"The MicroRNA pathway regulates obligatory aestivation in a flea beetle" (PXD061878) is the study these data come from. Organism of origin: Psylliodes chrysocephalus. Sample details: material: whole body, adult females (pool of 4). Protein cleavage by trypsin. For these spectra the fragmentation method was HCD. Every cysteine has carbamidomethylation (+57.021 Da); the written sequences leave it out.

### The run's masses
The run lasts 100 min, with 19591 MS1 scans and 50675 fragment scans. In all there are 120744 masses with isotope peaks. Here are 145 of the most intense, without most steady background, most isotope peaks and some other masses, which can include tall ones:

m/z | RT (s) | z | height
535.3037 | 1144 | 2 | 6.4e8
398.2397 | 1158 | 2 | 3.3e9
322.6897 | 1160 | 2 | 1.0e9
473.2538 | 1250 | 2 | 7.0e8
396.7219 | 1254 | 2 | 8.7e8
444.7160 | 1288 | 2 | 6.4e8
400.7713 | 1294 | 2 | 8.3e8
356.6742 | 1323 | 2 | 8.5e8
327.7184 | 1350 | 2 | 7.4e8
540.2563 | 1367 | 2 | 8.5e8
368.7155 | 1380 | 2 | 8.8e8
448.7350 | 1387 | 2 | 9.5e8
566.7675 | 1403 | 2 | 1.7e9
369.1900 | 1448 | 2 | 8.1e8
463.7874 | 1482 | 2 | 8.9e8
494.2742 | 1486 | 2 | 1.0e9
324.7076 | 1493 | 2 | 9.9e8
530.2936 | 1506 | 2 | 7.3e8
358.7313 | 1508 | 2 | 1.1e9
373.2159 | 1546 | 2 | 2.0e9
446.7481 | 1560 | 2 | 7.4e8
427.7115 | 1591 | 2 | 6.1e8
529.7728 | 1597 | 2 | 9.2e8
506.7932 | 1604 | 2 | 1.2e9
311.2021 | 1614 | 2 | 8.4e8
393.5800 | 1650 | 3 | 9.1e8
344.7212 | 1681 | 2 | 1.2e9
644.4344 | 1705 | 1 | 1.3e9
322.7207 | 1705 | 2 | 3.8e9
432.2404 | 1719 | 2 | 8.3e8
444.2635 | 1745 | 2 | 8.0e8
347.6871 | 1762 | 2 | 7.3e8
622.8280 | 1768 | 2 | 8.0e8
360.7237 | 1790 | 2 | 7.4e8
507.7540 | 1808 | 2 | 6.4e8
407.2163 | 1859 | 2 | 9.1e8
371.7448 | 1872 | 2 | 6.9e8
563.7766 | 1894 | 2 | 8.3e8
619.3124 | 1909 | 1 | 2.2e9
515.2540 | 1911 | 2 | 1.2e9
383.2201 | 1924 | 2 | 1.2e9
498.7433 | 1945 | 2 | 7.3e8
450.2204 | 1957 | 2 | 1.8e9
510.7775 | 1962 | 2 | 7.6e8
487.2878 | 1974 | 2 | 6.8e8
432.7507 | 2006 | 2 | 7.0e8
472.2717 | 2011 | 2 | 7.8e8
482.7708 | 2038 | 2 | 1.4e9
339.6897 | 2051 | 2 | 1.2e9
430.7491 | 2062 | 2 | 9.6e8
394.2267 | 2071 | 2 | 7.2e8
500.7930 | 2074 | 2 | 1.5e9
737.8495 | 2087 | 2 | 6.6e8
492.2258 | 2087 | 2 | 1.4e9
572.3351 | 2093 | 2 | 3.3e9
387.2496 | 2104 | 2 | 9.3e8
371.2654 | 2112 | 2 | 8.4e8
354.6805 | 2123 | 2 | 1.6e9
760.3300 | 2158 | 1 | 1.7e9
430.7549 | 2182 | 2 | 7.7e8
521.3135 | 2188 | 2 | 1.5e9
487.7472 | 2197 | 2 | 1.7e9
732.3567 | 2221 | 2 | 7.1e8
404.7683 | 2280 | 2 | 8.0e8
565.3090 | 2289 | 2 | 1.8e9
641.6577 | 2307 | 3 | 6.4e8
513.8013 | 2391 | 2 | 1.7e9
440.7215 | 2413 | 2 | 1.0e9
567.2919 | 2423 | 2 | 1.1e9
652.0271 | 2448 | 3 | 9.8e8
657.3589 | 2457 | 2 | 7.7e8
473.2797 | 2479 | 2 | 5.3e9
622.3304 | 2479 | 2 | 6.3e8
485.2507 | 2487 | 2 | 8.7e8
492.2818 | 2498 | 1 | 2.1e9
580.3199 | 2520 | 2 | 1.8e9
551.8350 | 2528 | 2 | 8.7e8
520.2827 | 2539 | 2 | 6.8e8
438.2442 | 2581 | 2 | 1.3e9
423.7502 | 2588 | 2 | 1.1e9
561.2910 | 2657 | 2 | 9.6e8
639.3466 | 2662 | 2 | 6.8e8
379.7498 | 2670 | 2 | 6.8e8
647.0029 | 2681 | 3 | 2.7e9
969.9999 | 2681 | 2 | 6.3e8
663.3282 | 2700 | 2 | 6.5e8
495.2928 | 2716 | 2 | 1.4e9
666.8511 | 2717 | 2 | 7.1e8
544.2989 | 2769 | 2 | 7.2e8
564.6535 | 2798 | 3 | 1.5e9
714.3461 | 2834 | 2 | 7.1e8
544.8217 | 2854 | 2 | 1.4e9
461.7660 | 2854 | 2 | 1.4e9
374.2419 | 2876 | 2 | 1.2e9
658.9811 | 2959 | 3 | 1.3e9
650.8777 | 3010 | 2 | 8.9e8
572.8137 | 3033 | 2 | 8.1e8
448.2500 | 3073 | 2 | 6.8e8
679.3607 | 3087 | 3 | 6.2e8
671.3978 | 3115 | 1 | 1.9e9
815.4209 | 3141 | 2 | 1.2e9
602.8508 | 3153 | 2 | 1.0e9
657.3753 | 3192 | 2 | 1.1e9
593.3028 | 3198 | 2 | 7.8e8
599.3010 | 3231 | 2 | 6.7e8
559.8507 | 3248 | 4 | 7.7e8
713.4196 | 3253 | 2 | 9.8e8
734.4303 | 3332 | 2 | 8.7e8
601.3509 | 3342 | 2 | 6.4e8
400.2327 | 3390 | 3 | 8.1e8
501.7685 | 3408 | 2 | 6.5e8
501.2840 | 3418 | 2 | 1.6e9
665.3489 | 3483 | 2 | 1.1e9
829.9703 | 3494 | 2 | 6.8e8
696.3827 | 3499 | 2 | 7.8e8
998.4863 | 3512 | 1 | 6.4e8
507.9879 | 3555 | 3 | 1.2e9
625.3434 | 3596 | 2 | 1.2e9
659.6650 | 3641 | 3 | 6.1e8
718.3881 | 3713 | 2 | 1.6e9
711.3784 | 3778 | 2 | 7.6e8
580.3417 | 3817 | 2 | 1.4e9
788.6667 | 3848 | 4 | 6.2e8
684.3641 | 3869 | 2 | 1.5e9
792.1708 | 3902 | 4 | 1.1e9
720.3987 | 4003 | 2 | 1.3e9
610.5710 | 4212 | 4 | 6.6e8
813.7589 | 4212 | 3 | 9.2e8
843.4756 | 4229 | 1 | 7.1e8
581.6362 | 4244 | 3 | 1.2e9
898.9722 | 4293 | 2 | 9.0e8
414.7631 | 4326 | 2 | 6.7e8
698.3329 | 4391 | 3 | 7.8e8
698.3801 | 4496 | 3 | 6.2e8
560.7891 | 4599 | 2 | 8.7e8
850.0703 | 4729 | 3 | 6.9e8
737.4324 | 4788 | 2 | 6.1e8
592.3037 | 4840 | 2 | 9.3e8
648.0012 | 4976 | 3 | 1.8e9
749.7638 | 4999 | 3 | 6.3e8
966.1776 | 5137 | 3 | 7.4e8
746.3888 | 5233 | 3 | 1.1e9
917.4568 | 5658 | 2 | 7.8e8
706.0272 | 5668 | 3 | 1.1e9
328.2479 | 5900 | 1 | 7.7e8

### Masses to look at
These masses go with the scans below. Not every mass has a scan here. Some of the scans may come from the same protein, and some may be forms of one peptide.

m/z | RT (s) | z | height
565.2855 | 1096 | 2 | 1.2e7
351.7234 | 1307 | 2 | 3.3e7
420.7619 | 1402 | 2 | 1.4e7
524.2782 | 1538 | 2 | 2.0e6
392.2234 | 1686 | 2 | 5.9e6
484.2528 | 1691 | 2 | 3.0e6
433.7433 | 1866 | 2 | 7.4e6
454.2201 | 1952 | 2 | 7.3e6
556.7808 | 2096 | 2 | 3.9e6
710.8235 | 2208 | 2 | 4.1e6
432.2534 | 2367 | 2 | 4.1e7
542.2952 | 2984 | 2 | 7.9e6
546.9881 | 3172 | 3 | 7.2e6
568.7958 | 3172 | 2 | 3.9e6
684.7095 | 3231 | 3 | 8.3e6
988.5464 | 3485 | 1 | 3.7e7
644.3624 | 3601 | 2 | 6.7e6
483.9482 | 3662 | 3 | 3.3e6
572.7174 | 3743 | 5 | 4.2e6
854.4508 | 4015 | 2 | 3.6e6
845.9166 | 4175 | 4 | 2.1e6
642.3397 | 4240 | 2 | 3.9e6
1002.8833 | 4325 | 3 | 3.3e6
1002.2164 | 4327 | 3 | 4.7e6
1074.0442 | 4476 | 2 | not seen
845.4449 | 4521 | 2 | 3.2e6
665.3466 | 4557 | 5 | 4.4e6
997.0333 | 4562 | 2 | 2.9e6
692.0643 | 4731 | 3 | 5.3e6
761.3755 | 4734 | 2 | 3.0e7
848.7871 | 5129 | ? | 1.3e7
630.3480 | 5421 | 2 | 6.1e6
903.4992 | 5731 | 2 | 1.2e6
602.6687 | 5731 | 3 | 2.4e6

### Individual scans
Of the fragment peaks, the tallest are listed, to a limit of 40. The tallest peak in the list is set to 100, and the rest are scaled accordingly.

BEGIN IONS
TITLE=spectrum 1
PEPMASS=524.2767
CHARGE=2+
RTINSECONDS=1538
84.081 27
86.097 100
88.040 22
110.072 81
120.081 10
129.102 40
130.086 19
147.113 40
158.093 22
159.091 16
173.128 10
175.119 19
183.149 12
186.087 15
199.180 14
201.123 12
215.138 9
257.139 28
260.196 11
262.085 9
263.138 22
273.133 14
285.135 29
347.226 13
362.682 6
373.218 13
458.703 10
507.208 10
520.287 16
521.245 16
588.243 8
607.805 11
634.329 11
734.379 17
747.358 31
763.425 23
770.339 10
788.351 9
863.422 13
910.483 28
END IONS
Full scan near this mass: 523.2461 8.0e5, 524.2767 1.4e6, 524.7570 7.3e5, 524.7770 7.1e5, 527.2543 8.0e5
Putative peptide: HFDTSISLK
Assignment confidence: 99%
Marked peaks:
m/z 86.097: immonium L/I
m/z 110.072: immonium H
m/z 129.102: y1-H2O
m/z 147.113: y1
m/z 285.135: b2
m/z 257.139: a2
m/z 910.483: y8
m/z 84.081: immonium K-NH3
m/z 763.425: y7
m/z 88.040: immonium D
m/z 130.086: y1-NH3
m/z 347.226: y3
m/z 201.123: SI internal
m/z 260.196: y2
m/z 120.081: immonium F
m/z 770.339: b7-H2O
m/z 173.128: SI-CO internal
m/z 788.351: b7
m/z 588.243: b5

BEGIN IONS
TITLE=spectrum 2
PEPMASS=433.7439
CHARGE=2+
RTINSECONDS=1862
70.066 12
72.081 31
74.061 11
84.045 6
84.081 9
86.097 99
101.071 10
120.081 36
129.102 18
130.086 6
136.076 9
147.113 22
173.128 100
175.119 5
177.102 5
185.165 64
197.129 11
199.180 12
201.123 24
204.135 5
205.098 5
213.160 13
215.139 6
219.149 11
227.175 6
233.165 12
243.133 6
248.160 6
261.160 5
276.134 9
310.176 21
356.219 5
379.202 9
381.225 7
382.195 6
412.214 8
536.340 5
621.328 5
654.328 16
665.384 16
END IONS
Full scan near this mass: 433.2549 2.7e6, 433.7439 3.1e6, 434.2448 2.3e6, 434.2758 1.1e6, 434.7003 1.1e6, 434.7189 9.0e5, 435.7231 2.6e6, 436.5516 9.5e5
Putative peptide: LVFQMTK
Assignment confidence: 95%
Marked peaks:
m/z 86.097: immonium L/I
m/z 185.165: a2
m/z 120.081: immonium F
m/z 72.081: immonium V
m/z 147.113: y1
m/z 129.102: y1-H2O
m/z 654.328: y5
m/z 213.160: b2
m/z 74.061: immonium T
m/z 101.071: immonium Q
m/z 276.134: FQ internal
m/z 379.202: y3
m/z 84.081: immonium K-NH3
m/z 130.086: y1-NH3
m/z 84.045: immonium Q-NH3
m/z 248.160: y2

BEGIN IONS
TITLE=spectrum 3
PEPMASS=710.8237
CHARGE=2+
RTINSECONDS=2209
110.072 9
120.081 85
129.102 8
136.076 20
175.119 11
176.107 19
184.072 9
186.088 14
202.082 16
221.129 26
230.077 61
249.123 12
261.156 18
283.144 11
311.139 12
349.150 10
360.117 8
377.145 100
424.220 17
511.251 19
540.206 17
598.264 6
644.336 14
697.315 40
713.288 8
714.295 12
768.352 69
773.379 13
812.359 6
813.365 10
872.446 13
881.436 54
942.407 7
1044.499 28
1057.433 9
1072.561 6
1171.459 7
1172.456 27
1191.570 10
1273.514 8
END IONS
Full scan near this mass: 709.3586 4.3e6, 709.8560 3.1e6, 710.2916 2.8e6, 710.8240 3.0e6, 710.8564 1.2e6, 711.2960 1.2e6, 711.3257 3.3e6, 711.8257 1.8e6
Putative peptide: NDFFVTGESYGGK
Assignment confidence: 99%
Marked peaks:
m/z 377.145: b3
m/z 120.081: immonium F
m/z 230.077: b2
m/z 697.315: y7
m/z 1044.499: y10
m/z 136.076: immonium Y
m/z 511.251: y5
m/z 261.156: y3
m/z 424.220: y4
m/z 202.082: a2
m/z 349.150: a3
m/z 1191.570: y11
m/z 360.117: b3-NH3
m/z 129.102: y1-H2O

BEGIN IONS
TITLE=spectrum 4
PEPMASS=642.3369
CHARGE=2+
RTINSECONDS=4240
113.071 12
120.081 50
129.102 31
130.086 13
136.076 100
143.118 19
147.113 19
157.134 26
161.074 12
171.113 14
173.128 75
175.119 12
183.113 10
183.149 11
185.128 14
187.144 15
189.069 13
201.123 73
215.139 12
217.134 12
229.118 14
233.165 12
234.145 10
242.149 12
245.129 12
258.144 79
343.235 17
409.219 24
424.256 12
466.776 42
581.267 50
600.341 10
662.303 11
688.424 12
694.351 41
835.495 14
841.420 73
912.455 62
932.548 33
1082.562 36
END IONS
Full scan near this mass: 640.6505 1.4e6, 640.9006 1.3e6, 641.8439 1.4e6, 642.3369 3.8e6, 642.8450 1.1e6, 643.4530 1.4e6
Putative peptide: DITIDLQFYR
Assignment confidence: 90%
Marked peaks:
m/z 136.076: immonium Y
m/z 201.123: a2
m/z 841.420: y6
m/z 120.081: immonium F
m/z 229.118: b2
m/z 175.119: y1

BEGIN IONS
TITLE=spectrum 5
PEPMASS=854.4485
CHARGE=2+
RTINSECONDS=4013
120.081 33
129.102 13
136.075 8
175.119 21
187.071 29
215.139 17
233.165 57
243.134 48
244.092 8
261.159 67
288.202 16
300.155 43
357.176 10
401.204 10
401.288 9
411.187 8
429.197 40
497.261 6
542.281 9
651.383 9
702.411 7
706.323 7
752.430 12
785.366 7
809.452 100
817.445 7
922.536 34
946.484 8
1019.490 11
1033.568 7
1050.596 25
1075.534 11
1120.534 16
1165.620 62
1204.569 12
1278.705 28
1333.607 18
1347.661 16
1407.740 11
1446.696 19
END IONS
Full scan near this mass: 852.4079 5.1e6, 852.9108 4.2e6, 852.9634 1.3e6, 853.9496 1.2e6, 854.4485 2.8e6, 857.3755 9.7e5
Putative peptide: GELEIDQIGTSYILR isolated at M+1
Assignment confidence: 99%
Marked peaks:
m/z 809.452: y7
m/z 1165.620: y10
m/z 243.134: EL internal
m/z 300.155: b3
m/z 429.197: b4
m/z 922.536: y8
m/z 187.071: b2
m/z 1278.705: y11
m/z 1050.596: y9
m/z 175.119: y1
m/z 215.139: EL-CO internal
m/z 288.202: y2
m/z 752.430: y6
m/z 1407.740: y12
m/z 401.204: a4
m/z 357.176: IDQ internal
m/z 651.383: y5
m/z 542.281: b5
m/z 401.288: y3
m/z 136.075: immonium Y
m/z 244.092: DQ internal
m/z 411.187: b4-H2O
m/z 1033.568: y9-NH3
m/z 785.366: b7

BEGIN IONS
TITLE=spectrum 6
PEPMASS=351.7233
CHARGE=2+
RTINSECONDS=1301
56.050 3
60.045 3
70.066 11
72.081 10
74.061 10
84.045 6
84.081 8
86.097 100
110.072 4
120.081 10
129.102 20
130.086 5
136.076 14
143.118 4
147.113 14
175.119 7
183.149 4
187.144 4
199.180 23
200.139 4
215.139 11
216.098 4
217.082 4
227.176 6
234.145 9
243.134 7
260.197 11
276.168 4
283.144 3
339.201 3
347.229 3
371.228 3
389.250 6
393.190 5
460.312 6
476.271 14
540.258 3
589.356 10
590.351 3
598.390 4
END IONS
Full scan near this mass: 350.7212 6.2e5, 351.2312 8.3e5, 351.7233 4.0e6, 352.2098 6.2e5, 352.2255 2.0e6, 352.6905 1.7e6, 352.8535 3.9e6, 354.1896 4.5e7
Putative peptide: no confident match

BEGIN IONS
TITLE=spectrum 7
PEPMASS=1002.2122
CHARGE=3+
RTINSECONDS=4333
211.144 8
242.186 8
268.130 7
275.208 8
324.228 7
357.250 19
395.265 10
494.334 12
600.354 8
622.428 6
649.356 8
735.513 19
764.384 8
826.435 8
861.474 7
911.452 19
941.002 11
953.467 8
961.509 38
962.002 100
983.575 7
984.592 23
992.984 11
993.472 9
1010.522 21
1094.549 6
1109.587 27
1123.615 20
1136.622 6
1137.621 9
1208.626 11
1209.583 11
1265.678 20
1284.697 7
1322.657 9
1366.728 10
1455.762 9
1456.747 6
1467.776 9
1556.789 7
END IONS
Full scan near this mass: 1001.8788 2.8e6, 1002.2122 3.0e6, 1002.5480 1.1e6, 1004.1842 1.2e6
Putative peptide: LKPLIAVPTTAGTGSETTGVVVFDYEPLK isolated at M+1
Assignment confidence: 90%
Marked peaks:
m/z 1109.587: y9
m/z 1010.522: y8
m/z 1265.678: y11
m/z 911.452: y7
m/z 735.513: b7
m/z 357.250: y3
m/z 494.334: PLIAV internal
m/z 395.265: PLIA internal
m/z 1366.728: y12
m/z 1467.776: y13
m/z 764.384: y6
m/z 242.186: b2
m/z 649.356: y5
m/z 861.474: b18-NH3 2+
m/z 324.228: PLI internal

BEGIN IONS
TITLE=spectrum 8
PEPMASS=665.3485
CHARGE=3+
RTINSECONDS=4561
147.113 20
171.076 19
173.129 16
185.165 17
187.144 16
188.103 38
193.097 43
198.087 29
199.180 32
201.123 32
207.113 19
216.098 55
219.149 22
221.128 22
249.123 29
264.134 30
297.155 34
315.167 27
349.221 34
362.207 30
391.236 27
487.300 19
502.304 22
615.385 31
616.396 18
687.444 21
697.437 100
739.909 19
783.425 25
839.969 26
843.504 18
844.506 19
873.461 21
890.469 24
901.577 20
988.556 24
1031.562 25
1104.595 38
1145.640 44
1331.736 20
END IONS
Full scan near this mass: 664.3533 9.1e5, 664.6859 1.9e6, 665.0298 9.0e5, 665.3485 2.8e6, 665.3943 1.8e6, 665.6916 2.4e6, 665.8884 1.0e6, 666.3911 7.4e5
Putative peptide: YGIGVTQ(deam)EIGMDIINIGAK isolated at M+1
Assignment confidence: 75%
Could also be: YGIGVTQEIGMDIINIGAK isolated at M+2 5%; other 20%
Marked peaks (best match):
m/z 193.097: a2
m/z 201.123: y2-NH3
m/z 615.385: y6
m/z 1031.562: y10
m/z 502.304: y5
m/z 147.113: y1
m/z 844.506: y8 isotope
m/z 843.504: y8

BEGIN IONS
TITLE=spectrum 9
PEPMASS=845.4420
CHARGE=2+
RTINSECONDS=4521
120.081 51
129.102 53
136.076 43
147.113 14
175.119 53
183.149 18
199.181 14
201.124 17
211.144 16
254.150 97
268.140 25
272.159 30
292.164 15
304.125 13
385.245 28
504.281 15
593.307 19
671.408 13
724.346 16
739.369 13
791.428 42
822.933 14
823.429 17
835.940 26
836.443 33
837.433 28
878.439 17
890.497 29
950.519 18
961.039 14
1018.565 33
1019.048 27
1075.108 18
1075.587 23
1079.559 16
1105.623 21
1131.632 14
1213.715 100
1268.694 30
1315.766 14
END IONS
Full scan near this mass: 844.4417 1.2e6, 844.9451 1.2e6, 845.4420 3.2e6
Putative peptide: YTGVYSFGAPILMIR isolated at M+2
Assignment confidence: 35%
Could also be: KDRPVKNDFNLTDK 5%; other 60%
Marked peaks (best match):
m/z 175.119: y1
m/z 120.081: immonium F
m/z 136.076: immonium Y
m/z 836.443: p-NH3 2+ isotope
m/z 835.940: p-NH3 2+
m/z 304.125: b3-H2O

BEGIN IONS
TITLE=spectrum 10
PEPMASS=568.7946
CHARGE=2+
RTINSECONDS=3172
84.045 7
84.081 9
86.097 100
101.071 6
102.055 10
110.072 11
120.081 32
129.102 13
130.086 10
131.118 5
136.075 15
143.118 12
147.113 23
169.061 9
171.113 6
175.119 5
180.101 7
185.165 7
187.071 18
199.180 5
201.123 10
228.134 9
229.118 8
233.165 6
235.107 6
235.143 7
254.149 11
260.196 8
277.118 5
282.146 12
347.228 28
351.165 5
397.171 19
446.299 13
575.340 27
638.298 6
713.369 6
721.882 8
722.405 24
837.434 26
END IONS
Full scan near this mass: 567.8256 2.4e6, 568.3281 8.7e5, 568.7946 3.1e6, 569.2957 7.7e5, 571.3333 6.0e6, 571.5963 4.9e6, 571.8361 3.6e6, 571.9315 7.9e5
Putative peptide: EGLDFEVSIK
Assignment confidence: 99%
Marked peaks:
m/z 86.097: immonium L/I
m/z 120.081: immonium F
m/z 347.228: y3
m/z 575.340: y5
m/z 837.434: y7
m/z 722.405: y6
m/z 147.113: y1
m/z 397.171: b4-H2O
m/z 187.071: b2
m/z 129.102: y1-H2O
m/z 446.299: y4
m/z 143.118: GL-CO internal
m/z 282.146: b3-H2O
m/z 102.055: a1
m/z 130.086: y1-NH3
m/z 201.123: SI internal
m/z 169.061: b2-H2O
m/z 84.081: immonium K-NH3
m/z 260.196: y2
m/z 229.118: LD internal
m/z 84.045: immonium E-H2O
m/z 171.113: GL internal
m/z 277.118: FE internal

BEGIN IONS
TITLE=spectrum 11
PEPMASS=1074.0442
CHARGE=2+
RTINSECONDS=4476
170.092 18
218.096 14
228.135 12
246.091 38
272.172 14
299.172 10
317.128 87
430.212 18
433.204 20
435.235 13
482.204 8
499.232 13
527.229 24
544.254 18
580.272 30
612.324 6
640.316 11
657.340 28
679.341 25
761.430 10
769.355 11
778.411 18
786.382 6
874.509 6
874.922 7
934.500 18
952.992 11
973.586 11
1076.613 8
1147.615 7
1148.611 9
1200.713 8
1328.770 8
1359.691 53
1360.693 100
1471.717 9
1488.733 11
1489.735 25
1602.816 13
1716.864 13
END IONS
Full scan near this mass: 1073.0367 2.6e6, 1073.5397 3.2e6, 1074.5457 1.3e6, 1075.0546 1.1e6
Putative peptide: SLDDTTDAQQVVINVIYPR
Assignment confidence: 90%
Marked peaks:
m/z 272.172: y2
m/z 435.235: y3
m/z 973.586: y8
m/z 761.430: y6
m/z 1328.770: y11
m/z 1200.713: y10
m/z 874.509: y7

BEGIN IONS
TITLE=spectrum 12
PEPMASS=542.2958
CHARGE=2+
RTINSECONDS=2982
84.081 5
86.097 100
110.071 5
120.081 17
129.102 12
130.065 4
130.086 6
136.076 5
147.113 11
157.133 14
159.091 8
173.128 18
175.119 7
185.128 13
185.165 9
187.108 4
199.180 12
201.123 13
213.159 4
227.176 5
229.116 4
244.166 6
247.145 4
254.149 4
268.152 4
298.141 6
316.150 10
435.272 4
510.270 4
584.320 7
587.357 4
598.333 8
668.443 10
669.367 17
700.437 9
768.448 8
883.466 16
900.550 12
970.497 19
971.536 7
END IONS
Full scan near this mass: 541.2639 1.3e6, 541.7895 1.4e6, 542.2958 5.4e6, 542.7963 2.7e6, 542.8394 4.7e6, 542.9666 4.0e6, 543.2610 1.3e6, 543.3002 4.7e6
Putative peptide: ISDVAYFLR
Assignment confidence: 99%
Marked peaks:
m/z 86.097: immonium L/I
m/z 970.497: y8
m/z 173.128: a2
m/z 120.081: immonium F
m/z 669.367: y5
m/z 883.466: y7
m/z 201.123: b2
m/z 316.150: b3
m/z 598.333: y4
m/z 175.119: y1
m/z 298.141: b3-H2O
m/z 136.076: immonium Y
m/z 435.272: y3

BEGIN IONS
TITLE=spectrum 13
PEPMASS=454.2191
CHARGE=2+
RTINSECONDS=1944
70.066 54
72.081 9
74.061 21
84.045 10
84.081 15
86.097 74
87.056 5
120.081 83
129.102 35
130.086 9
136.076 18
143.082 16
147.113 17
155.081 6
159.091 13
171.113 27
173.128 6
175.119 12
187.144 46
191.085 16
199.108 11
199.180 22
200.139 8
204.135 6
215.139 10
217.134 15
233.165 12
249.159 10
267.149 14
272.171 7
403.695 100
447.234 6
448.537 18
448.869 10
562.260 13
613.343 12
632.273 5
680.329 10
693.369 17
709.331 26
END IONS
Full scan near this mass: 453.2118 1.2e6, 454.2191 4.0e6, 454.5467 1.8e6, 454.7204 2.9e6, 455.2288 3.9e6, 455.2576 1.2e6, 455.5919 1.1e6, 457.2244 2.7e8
Putative peptide: TPFDNWK
Assignment confidence: 99%
Marked peaks:
m/z 403.695: y6 2+
m/z 120.081: immonium F
m/z 70.066: immonium P
m/z 129.102: y1-H2O
m/z 171.113: a2
m/z 709.331: y5
m/z 74.061: a1
m/z 147.113: y1
m/z 84.081: immonium K-NH3
m/z 562.260: y4
m/z 159.091: immonium W
m/z 199.108: b2
m/z 130.086: y1-NH3
m/z 447.234: y3
m/z 87.056: immonium N

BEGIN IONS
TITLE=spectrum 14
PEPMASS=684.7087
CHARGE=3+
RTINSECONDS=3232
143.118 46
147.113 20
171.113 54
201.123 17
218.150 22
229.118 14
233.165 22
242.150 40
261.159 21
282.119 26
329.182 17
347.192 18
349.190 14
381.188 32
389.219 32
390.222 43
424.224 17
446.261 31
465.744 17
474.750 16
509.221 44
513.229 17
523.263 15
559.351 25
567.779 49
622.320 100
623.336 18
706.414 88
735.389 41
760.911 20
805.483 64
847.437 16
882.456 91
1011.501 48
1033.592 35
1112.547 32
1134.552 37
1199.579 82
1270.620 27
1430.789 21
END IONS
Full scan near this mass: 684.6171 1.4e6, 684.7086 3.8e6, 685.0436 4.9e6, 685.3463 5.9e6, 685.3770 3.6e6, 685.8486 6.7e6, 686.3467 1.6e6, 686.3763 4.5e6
Putative peptide: LQGSHVPQTADIVFIVEAK
Assignment confidence: 99%
Marked peaks:
m/z 706.414: y6
m/z 805.483: y7
m/z 567.779: b11 2+
m/z 242.150: b2
m/z 1134.552: b11
m/z 1033.592: y9
m/z 381.188: GSHV internal
m/z 446.261: y4
m/z 282.119: GSH internal
m/z 559.351: y5
m/z 218.150: y2
m/z 233.165: FI-CO internal
m/z 261.159: FI internal
m/z 1430.789: y13
m/z 147.113: y1
m/z 347.192: y3
m/z 513.229: PQTAD internal
m/z 329.182: y3-H2O
m/z 465.744: b9-H2O 2+
m/z 201.123: y2-NH3
m/z 424.224: b8 2+
m/z 847.437: b8
m/z 474.750: b9 2+
m/z 523.263: b5
m/z 229.118: DI internal

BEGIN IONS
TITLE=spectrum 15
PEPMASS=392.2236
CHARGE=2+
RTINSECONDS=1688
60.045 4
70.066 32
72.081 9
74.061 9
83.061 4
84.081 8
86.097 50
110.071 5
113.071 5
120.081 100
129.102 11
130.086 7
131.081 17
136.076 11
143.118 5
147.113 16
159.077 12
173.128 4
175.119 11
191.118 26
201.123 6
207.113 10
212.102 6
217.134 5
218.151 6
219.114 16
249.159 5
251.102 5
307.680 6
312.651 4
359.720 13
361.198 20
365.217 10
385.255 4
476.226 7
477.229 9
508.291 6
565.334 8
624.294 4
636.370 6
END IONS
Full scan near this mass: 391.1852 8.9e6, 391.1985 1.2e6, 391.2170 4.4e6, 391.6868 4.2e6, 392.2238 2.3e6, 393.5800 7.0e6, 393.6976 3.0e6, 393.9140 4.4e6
Putative peptide: FATVFAK
Assignment confidence: 99%
Marked peaks:
m/z 120.081: immonium F
m/z 191.118: a2
m/z 219.114: b2
m/z 147.113: y1
m/z 129.102: y1-H2O
m/z 365.217: y3
m/z 72.081: immonium V
m/z 74.061: immonium T
m/z 565.334: y5
m/z 84.081: immonium K-NH3
m/z 130.086: y1-NH3
m/z 201.123: y2-NH3
m/z 218.151: y2
m/z 636.370: y6

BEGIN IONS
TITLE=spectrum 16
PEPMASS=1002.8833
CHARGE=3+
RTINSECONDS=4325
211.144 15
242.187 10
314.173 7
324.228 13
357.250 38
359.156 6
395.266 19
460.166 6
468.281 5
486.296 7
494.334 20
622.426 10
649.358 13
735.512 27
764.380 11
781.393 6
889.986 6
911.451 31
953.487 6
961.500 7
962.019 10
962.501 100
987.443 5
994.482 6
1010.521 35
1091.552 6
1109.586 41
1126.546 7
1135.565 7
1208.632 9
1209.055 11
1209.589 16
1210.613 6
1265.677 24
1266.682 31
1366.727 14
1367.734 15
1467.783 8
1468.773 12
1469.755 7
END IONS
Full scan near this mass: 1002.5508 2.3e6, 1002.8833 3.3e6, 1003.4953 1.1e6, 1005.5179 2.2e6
Putative peptide: LKPLIAVPTTAGTGSETTGVVVFDYEPLK isolated at M+3
Assignment confidence: 90%
Marked peaks:
m/z 1109.586: y9
m/z 357.250: y3
m/z 1010.521: y8
m/z 1266.682: y11 isotope
m/z 911.451: y7
m/z 735.512: b7
m/z 1265.677: y11
m/z 494.334: PLIAV internal
m/z 395.266: PLIA internal
m/z 211.144: PL internal
m/z 1367.734: y12 isotope
m/z 1366.727: y12
m/z 649.358: y5
m/z 324.228: PLI internal
m/z 764.380: y6
m/z 242.187: b2
m/z 1467.783: y13
m/z 486.296: y4
m/z 1126.546: y22-NH3 2+
m/z 889.986: b19-NH3 2+
m/z 468.281: y4-H2O

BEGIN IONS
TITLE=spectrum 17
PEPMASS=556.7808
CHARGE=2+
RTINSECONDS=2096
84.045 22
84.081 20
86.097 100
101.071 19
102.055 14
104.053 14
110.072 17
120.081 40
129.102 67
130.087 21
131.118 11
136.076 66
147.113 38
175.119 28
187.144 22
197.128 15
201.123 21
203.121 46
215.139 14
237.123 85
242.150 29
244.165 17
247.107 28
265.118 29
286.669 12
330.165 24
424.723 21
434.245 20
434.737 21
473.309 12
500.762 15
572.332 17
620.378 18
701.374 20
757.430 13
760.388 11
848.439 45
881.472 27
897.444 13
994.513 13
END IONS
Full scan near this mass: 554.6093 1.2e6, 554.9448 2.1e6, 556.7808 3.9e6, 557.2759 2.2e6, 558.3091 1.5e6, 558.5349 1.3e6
Putative peptide: TYFEHIFR
Assignment confidence: 99%
Marked peaks:
m/z 86.097: immonium L/I
m/z 237.123: a2
m/z 136.076: immonium Y
m/z 848.439: y6
m/z 120.081: immonium F
m/z 265.118: b2
m/z 175.119: y1
m/z 247.107: b2-H2O
m/z 84.045: immonium E-H2O
m/z 424.723: y6 2+
m/z 701.374: y5
m/z 572.332: y4
m/z 110.072: immonium H
m/z 102.055: immonium E
m/z 286.669: y4 2+

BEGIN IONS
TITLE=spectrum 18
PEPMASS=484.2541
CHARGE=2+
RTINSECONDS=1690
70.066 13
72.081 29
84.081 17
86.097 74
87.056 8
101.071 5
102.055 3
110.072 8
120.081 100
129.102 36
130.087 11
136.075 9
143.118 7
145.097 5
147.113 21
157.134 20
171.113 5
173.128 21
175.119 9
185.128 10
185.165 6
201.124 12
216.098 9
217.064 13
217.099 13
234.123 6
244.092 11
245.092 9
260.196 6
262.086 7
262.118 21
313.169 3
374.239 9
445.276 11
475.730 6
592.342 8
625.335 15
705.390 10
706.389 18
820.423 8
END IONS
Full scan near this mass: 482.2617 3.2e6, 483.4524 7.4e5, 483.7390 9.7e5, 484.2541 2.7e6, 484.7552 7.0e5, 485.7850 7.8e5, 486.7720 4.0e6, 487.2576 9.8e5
Putative peptide: FNNFANLK
Assignment confidence: 99%
Marked peaks:
m/z 120.081: immonium F
m/z 86.097: immonium L/I
m/z 129.102: y1-H2O
m/z 147.113: y1
m/z 262.118: b2
m/z 706.389: y6
m/z 84.081: immonium K-NH3
m/z 445.276: y4
m/z 130.087: y1-NH3
m/z 245.092: b2-NH3
m/z 374.239: y3
m/z 87.056: immonium N
m/z 592.342: y5
m/z 820.423: y7
m/z 234.123: a2
m/z 260.196: y2

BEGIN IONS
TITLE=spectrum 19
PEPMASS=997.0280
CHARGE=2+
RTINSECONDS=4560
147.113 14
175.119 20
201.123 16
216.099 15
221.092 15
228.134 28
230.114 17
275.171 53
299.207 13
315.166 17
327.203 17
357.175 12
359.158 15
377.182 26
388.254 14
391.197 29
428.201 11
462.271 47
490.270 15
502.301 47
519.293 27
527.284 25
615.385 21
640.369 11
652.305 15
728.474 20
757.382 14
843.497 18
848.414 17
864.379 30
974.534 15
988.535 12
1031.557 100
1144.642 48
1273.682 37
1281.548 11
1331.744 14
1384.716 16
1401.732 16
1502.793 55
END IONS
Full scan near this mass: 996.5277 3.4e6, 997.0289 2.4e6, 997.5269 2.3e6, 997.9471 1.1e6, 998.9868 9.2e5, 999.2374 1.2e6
Putative peptide: YGIGVTQEIGMDIINIGAK isolated at M+1
Assignment confidence: 99%
Marked peaks:
m/z 1031.557: y10
m/z 1502.793: y14
m/z 275.171: y3
m/z 1144.642: y11
m/z 502.301: y5
m/z 462.271: a5
m/z 1273.682: y12
m/z 391.197: b4
m/z 228.134: IN internal
m/z 615.385: y6
m/z 728.474: y7
m/z 843.497: y8
m/z 327.203: GIGV internal
m/z 848.414: b8
m/z 230.114: TQ internal
m/z 1401.732: y13
m/z 201.123: y2-NH3
m/z 1384.716: y13-NH3
m/z 974.534: y9
m/z 490.270: b5
m/z 221.092: b2
m/z 359.158: TQE internal
m/z 388.254: y4
m/z 147.113: y1

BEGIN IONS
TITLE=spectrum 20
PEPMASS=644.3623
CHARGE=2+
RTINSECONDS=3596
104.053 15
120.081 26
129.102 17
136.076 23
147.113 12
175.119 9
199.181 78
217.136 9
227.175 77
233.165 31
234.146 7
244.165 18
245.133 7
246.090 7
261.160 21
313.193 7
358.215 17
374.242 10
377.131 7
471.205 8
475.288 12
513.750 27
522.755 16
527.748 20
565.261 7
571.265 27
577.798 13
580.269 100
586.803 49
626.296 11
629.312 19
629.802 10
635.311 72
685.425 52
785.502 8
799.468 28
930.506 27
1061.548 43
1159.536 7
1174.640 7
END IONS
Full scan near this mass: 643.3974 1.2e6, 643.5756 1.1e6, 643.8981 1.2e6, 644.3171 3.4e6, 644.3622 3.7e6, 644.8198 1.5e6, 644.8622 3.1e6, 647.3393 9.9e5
Putative peptide: ILMMNPLTNLK
Assignment confidence: 99%
Marked peaks:
m/z 199.181: a2
m/z 227.175: b2
m/z 685.425: y6
m/z 1061.548: y9
m/z 799.468: y7
m/z 930.506: y8
m/z 358.215: b3
m/z 129.102: y1-H2O
m/z 104.053: immonium M
m/z 147.113: y1
m/z 475.288: y4
m/z 374.242: y3
m/z 217.136: LM-CO internal
m/z 377.131: MMN internal
m/z 246.090: MN internal
m/z 245.133: LM internal
m/z 1174.640: y10

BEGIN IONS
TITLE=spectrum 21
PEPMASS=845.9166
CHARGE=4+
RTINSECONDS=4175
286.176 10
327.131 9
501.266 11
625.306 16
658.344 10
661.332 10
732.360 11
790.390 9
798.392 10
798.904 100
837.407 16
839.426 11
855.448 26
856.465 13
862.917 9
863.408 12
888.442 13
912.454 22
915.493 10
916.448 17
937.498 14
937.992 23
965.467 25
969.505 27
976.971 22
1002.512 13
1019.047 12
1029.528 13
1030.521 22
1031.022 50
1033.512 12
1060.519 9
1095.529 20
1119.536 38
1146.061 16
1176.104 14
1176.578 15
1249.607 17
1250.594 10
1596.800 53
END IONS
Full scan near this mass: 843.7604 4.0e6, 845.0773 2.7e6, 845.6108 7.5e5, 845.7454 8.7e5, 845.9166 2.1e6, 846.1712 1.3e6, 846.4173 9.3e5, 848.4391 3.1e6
Putative peptide: ISTEDKQNLLGDIEVEWNGDRFNNFANLK isolated at M+1
Assignment confidence: 85%
Could also be: other 15%
Marked peaks:
m/z 1119.536: y19 2+
m/z 912.454: y15 2+
m/z 976.971: y16 2+
m/z 916.448: b8
m/z 1029.528: b9
m/z 888.442: a8
m/z 1033.512: y17 2+
m/z 798.392: y13 2+
m/z 862.917: y14 2+
m/z 1060.519: y27 3+

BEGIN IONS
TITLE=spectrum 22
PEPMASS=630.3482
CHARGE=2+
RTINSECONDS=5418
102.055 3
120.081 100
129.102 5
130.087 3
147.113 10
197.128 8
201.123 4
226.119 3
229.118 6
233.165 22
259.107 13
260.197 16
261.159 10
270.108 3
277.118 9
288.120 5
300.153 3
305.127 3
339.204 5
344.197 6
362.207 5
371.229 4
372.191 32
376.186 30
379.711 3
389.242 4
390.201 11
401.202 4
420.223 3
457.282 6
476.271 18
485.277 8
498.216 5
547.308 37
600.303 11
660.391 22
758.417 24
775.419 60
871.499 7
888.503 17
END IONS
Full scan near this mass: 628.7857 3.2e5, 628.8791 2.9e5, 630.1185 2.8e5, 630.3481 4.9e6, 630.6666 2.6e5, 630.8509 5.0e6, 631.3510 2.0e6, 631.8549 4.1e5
Putative peptide: (pyro)-QIFLDIASELK
Assignment confidence: 98%
Marked peaks:
m/z 120.081: immonium F
m/z 775.419: y7
m/z 547.308: y5
m/z 372.191: b3
m/z 376.186: FLD internal
m/z 660.391: y6
m/z 233.165: IF-CO internal
m/z 476.271: y4
m/z 888.503: y8
m/z 260.197: y2
m/z 600.303: b5
m/z 261.159: IF internal
m/z 147.113: y1
m/z 485.277: b4
m/z 197.128: a2
m/z 344.197: a3
m/z 229.118: LD internal
m/z 457.282: a4
m/z 129.102: y1-H2O
m/z 288.120: ASE internal
m/z 201.123: LD-CO internal
m/z 389.242: y3
m/z 401.202: IASE internal
m/z 371.229: y3-H2O
m/z 300.153: DIA internal
m/z 270.108: ASE-H2O internal
m/z 130.087: y1-NH3
m/z 102.055: immonium E

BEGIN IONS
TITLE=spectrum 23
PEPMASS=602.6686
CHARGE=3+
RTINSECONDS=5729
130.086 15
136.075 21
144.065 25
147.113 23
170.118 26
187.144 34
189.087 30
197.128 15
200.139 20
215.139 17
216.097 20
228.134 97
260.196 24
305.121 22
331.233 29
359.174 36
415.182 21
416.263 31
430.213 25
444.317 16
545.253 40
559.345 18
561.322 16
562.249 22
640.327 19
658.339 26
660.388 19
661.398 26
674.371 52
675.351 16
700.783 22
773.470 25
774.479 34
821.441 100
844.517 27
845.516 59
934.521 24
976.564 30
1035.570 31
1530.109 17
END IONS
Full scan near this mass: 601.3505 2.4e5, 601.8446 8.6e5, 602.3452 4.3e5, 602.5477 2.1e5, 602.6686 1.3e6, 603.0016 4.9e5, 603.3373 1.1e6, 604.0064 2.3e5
Putative peptide: DTTNLLITLFDDLAIK
Assignment confidence: 99%
Marked peaks:
m/z 821.441: y7
m/z 674.371: y6
m/z 545.253: b5
m/z 1035.570: y9
m/z 189.087: a2
m/z 331.233: y3
m/z 658.339: b6
m/z 934.521: y8
m/z 260.196: y2
m/z 147.113: y1
m/z 415.182: DDLA internal
m/z 640.327: b6-H2O
m/z 559.345: y5
m/z 444.317: y4
m/z 130.086: y1-NH3

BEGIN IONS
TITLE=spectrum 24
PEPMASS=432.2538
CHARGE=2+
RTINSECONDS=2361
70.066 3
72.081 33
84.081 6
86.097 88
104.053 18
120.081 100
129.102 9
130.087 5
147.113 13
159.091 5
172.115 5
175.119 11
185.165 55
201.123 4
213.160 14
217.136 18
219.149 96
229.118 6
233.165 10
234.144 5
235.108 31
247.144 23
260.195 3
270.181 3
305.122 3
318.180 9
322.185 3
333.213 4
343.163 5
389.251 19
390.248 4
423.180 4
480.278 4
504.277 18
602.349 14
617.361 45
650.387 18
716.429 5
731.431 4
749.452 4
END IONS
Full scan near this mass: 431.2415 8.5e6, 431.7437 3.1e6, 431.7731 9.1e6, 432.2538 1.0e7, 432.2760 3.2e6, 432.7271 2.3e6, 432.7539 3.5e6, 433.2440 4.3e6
Putative peptide: FVIDTLR
Assignment confidence: 50%
Could also be: FVLDTIR 50%
Marked peaks (best match):
m/z 120.081: immonium F
m/z 219.149: a2
m/z 86.097: immonium L/I
m/z 617.361: y5
m/z 72.081: immonium V
m/z 247.144: b2
m/z 389.251: y3
m/z 504.277: y4
m/z 175.119: y1
m/z 229.118: ID internal
m/z 716.429: y6
m/z 201.123: ID-CO internal
Likely interfering peptide: IVGLFVSK (2+), giving y1 147.113, b2 213.160, y2 234.144, b3 270.181, y3 333.213, y4 480.278, y6 650.387, y7 749.452

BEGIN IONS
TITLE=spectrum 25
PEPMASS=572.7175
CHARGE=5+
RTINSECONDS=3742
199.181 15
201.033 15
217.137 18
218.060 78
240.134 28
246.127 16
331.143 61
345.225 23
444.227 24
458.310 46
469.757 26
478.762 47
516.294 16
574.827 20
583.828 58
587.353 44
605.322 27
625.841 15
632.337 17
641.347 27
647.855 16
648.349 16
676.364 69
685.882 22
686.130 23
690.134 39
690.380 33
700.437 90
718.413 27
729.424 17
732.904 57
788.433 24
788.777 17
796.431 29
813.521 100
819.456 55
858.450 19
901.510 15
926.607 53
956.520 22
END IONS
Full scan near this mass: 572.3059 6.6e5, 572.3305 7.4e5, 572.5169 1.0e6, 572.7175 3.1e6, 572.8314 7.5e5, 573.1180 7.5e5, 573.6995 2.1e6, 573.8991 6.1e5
Putative peptide: TGISHMSLRPTLGLIDPLHTLTLSER isolated at M+1
Assignment confidence: 90%
Marked peaks:
m/z 676.364: b13 2+
m/z 583.828: y10 2+
m/z 732.904: b14 2+
m/z 819.456: y7
m/z 478.762: y8 2+
m/z 718.413: y6
m/z 641.347: y11 2+
m/z 605.322: y5
m/z 469.757: y8-H2O 2+
m/z 788.433: y21 3+
m/z 956.520: y8
m/z 574.827: y10-H2O 2+
m/z 632.337: y11-H2O 2+
m/z 647.855: b12 2+

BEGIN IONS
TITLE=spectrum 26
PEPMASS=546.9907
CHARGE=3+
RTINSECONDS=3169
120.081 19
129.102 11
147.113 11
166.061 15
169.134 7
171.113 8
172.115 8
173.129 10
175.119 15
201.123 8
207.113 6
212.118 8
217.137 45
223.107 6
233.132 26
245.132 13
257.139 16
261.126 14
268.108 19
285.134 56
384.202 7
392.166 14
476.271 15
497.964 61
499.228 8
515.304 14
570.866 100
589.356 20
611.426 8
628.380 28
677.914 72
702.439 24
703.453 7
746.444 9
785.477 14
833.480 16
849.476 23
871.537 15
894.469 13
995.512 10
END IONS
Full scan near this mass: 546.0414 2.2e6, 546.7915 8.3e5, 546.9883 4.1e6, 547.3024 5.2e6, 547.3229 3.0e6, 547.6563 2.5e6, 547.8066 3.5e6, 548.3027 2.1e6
Putative peptide: FHVDLRPYPIILR
Assignment confidence: 90%
Marked peaks:
m/z 570.866: y9 2+
m/z 677.914: y11 2+
m/z 497.964: y12 3+
m/z 285.134: b2
m/z 628.380: y10 2+
m/z 120.081: immonium F
m/z 257.139: a2
m/z 871.537: y7
m/z 175.119: y1
m/z 746.444: y12 2+
m/z 611.426: y5
m/z 499.228: b4
m/z 384.202: b3
Likely interfering peptide: MLM(ox)ILSLEK (2+), giving y1 147.113, b2 245.132, b3 392.166, y4 476.271, y5 589.356, y6 702.439, y7 849.476

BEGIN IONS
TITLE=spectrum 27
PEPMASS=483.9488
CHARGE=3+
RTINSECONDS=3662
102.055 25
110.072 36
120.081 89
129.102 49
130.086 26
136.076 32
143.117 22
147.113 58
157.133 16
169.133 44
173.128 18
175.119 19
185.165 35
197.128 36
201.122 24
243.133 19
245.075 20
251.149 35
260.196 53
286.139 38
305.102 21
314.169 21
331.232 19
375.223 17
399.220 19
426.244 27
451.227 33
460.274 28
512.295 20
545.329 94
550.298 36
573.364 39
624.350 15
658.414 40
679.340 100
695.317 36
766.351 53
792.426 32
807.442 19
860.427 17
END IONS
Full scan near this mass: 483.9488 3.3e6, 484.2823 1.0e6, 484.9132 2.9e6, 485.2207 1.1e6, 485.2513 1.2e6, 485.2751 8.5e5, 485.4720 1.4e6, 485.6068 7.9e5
Putative peptide: HLEAVEILGIDIK
Assignment confidence: 99%
Marked peaks:
m/z 679.340: b6
m/z 545.329: y5
m/z 147.113: y1
m/z 260.196: y2
m/z 129.102: y1-H2O
m/z 658.414: y6
m/z 286.139: GID internal
m/z 110.072: immonium H
m/z 550.298: b5
m/z 251.149: b2
m/z 451.227: b4
m/z 792.426: b7
m/z 130.086: y1-NH3
m/z 102.055: immonium E
m/z 314.169: LEA internal
m/z 243.133: LE internal
m/z 375.223: y3

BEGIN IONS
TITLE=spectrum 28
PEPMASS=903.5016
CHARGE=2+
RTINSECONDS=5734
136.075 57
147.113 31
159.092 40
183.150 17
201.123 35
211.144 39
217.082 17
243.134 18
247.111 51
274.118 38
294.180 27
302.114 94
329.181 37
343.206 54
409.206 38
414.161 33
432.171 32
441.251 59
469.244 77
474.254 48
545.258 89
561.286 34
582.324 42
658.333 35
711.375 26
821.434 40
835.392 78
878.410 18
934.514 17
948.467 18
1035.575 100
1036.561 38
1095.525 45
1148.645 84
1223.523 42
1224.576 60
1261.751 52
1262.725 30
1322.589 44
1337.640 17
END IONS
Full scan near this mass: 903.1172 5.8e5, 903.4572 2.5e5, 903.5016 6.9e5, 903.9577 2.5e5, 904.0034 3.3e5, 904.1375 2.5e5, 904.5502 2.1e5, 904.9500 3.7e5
Same neutral mass as scan 23, at another charge and at about the same time. Shared peaks include scan 23's b5, b6, y1, y7, y8 and y9.
Putative peptide: DTTNLLITLFDDLAIK
Assignment confidence: 99%
Marked peaks:
m/z 1035.575: y9
m/z 545.258: b5
m/z 1148.645: y10
m/z 1261.751: y11
m/z 821.434: y7
m/z 329.181: TNL internal
m/z 658.333: b6
m/z 414.161: b4-H2O
m/z 432.171: b4
m/z 147.113: y1
m/z 934.514: y8
m/z 217.082: b2
Likely interfering peptide: DWLSALTTEAALIVDETSTESPETK (3+), giving b2 302.114, y4 474.254, y5 561.286, y8 878.410, y11 1223.523, y12 1322.589

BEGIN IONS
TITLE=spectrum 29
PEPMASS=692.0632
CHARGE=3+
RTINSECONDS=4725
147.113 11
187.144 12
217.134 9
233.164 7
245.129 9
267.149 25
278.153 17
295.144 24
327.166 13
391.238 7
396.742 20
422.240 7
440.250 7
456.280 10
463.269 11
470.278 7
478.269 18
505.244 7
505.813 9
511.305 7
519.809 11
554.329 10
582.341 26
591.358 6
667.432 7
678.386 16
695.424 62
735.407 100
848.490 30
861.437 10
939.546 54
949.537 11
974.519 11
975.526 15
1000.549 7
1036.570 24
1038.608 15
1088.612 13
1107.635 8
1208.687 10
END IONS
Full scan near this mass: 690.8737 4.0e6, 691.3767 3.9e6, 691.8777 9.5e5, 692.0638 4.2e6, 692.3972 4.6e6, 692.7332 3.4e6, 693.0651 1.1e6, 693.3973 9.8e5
Putative peptide: FLLHALPFVSTIGSISIMK
Assignment confidence: 99%
Marked peaks:
m/z 735.407: y7
m/z 695.424: b6
m/z 939.546: b8
m/z 848.490: y8
m/z 582.341: b5
m/z 1036.570: y10
m/z 396.742: b7 2+
m/z 478.269: y4
m/z 278.153: y2
m/z 678.386: y6
m/z 1038.608: b9
m/z 519.809: b9 2+
m/z 949.537: y9
m/z 147.113: y1
m/z 1208.687: b11-H2O
m/z 245.129: PF internal
m/z 217.134: PF-CO internal
m/z 1107.635: b10-H2O
m/z 667.432: a6
m/z 470.278: b8 2+
m/z 511.305: b4
m/z 391.238: y3
m/z 233.164: a2
m/z 591.358: y5

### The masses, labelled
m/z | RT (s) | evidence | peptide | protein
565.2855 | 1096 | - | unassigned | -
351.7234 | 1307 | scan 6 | unassigned | -
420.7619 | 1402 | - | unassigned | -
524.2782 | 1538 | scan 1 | HFDTSISLK | Vitellogenin domain-containing protein (A0A9P0G871)
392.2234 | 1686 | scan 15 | FATVFAK | Vitellogenin domain-containing protein (A0A9P0G871)
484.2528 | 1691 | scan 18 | FNNFANLK | Vitellogenin domain-containing protein (A0A9P0G871)
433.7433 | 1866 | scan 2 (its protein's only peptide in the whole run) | LVFQMTK | Sphingomyelin phosphodiesterase (A0A9P0GBJ2) (rests on one peptide)
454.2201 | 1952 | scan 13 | TPFDNWK | Vitellogenin domain-containing protein (A0A9P0G871)
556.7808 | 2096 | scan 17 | TYFEHIFR | Vitellogenin domain-containing protein (A0A9P0G871)
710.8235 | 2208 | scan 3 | NDFFVTGESYGGK | Carboxypeptidase (A0A9P0G8G1)
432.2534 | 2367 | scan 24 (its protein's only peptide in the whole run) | FVIDTLR (I or L uncertain) | Lipase (A0A9P0CQ71) (rests on one peptide)
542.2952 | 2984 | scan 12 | ISDVAYFLR | Vitellogenin domain-containing protein (A0A9P0G871)
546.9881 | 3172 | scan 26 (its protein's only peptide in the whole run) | FHVDLRPYPIILR | maleylacetoacetate isomerase (A0A9P0D2C6) (rests on one peptide)
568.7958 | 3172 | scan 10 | EGLDFEVSIK | Vitellogenin domain-containing protein (A0A9P0G871)
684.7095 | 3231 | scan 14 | LQGSHVPQTADIVFIVEAK | Vitellogenin domain-containing protein (A0A9P0G871)
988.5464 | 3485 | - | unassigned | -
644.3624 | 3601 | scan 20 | ILMMNPLTNLK | Carboxypeptidase (A0A9P0G8G1)
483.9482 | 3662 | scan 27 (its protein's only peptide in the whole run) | HLEAVEILGIDIK | Probable hydroxyacid-oxoacid transhydrogenase, mitochondrial (A0A9P0G5R9) (rests on one peptide)
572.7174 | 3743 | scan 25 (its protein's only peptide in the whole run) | TGISHMSLRPTLGLIDPLHTLTLSER isolated at M+1 | Probable hydroxyacid-oxoacid transhydrogenase, mitochondrial (A0A9P0G5R9) (rests on one peptide)
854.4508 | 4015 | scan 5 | GELEIDQIGTSYILR isolated at M+1 | Vitellogenin domain-containing protein (A0A9P0G871)
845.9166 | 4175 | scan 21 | ISTEDKQNLLGDIEVEWNGDRFNNFANLK isolated at M+1 | Vitellogenin domain-containing protein (A0A9P0G871)
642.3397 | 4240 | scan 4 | DITIDLQFYR | Vitellogenin domain-containing protein (A0A9P0G871)
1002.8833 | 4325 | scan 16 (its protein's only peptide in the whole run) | LKPLIAVPTTAGTGSETTGVVVFDYEPLK isolated at M+3 | Probable hydroxyacid-oxoacid transhydrogenase, mitochondrial (A0A9P0G5R9) (rests on one peptide)
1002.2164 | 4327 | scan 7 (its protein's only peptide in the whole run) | LKPLIAVPTTAGTGSETTGVVVFDYEPLK isolated at M+1 | Probable hydroxyacid-oxoacid transhydrogenase, mitochondrial (A0A9P0G5R9) (rests on one peptide)
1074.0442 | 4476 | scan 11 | SLDDTTDAQQVVINVIYPR | Vitellogenin domain-containing protein (A0A9P0G871)
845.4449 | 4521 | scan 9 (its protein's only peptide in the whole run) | YTGVYSFGAPILMIR isolated at M+2 (only a guess) | Cytochrome P450 (A0A9P0CIS1), if the peptide is right (rests on one peptide)
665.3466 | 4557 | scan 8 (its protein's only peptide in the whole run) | YGIGVTQ(deam)EIGMDIINIGAK isolated at M+1 (uncertain) | Probable hydroxyacid-oxoacid transhydrogenase, mitochondrial (A0A9P0G5R9), if the peptide is right (rests on one peptide)
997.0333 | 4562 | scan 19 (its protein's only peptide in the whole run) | YGIGVTQEIGMDIINIGAK isolated at M+1 | Probable hydroxyacid-oxoacid transhydrogenase, mitochondrial (A0A9P0G5R9) (rests on one peptide)
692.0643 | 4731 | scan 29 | FLLHALPFVSTIGSISIMK | Vitellogenin domain-containing protein (A0A9P0G871)
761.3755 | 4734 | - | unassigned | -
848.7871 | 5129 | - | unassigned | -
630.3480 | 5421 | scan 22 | (pyro)-QIFLDIASELK | Vitellogenin domain-containing protein (A0A9P0G871)
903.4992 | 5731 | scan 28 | DTTNLLITLFDDLAIK | Vitellogenin domain-containing protein (A0A9P0G871)
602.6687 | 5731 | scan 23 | DTTNLLITLFDDLAIK | Vitellogenin domain-containing protein (A0A9P0G871)

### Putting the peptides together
- Scans 1, 4, 5, 10, 11, 12, 13, 14, 15, 17, 18, 21, 22, 23, 28 and 29: 15 peptides of Vitellogenin domain-containing protein (PSYICH_LOCUS4632, A0A9P0G871). These scans cover residues 374-392, 544-551, 1079-1087, 1391-1400, 1572-1589, 1881-1890, 1958-1972, 2538-2566, 2862-2880, 3135-3143, 3246-3261, 3880-3898 and 4111-4117 of its 4177 residues.
- Scans 3 and 20: 2 peptides of Carboxypeptidase (PSYICH_LOCUS1623, A0A9P0G8G1). These scans cover residues 194-206 and 215-225 of its 468 residues.
- Scans 7, 16, 19, 25 and 27: 4 peptides of Probable hydroxyacid-oxoacid transhydrogenase, mitochondrial (PSYICH_LOCUS4566, A0A9P0G5R9). These scans cover residues 56-74, 178-206, 209-234 and 380-392 of its 467 residues. Scan 8 may belong here too.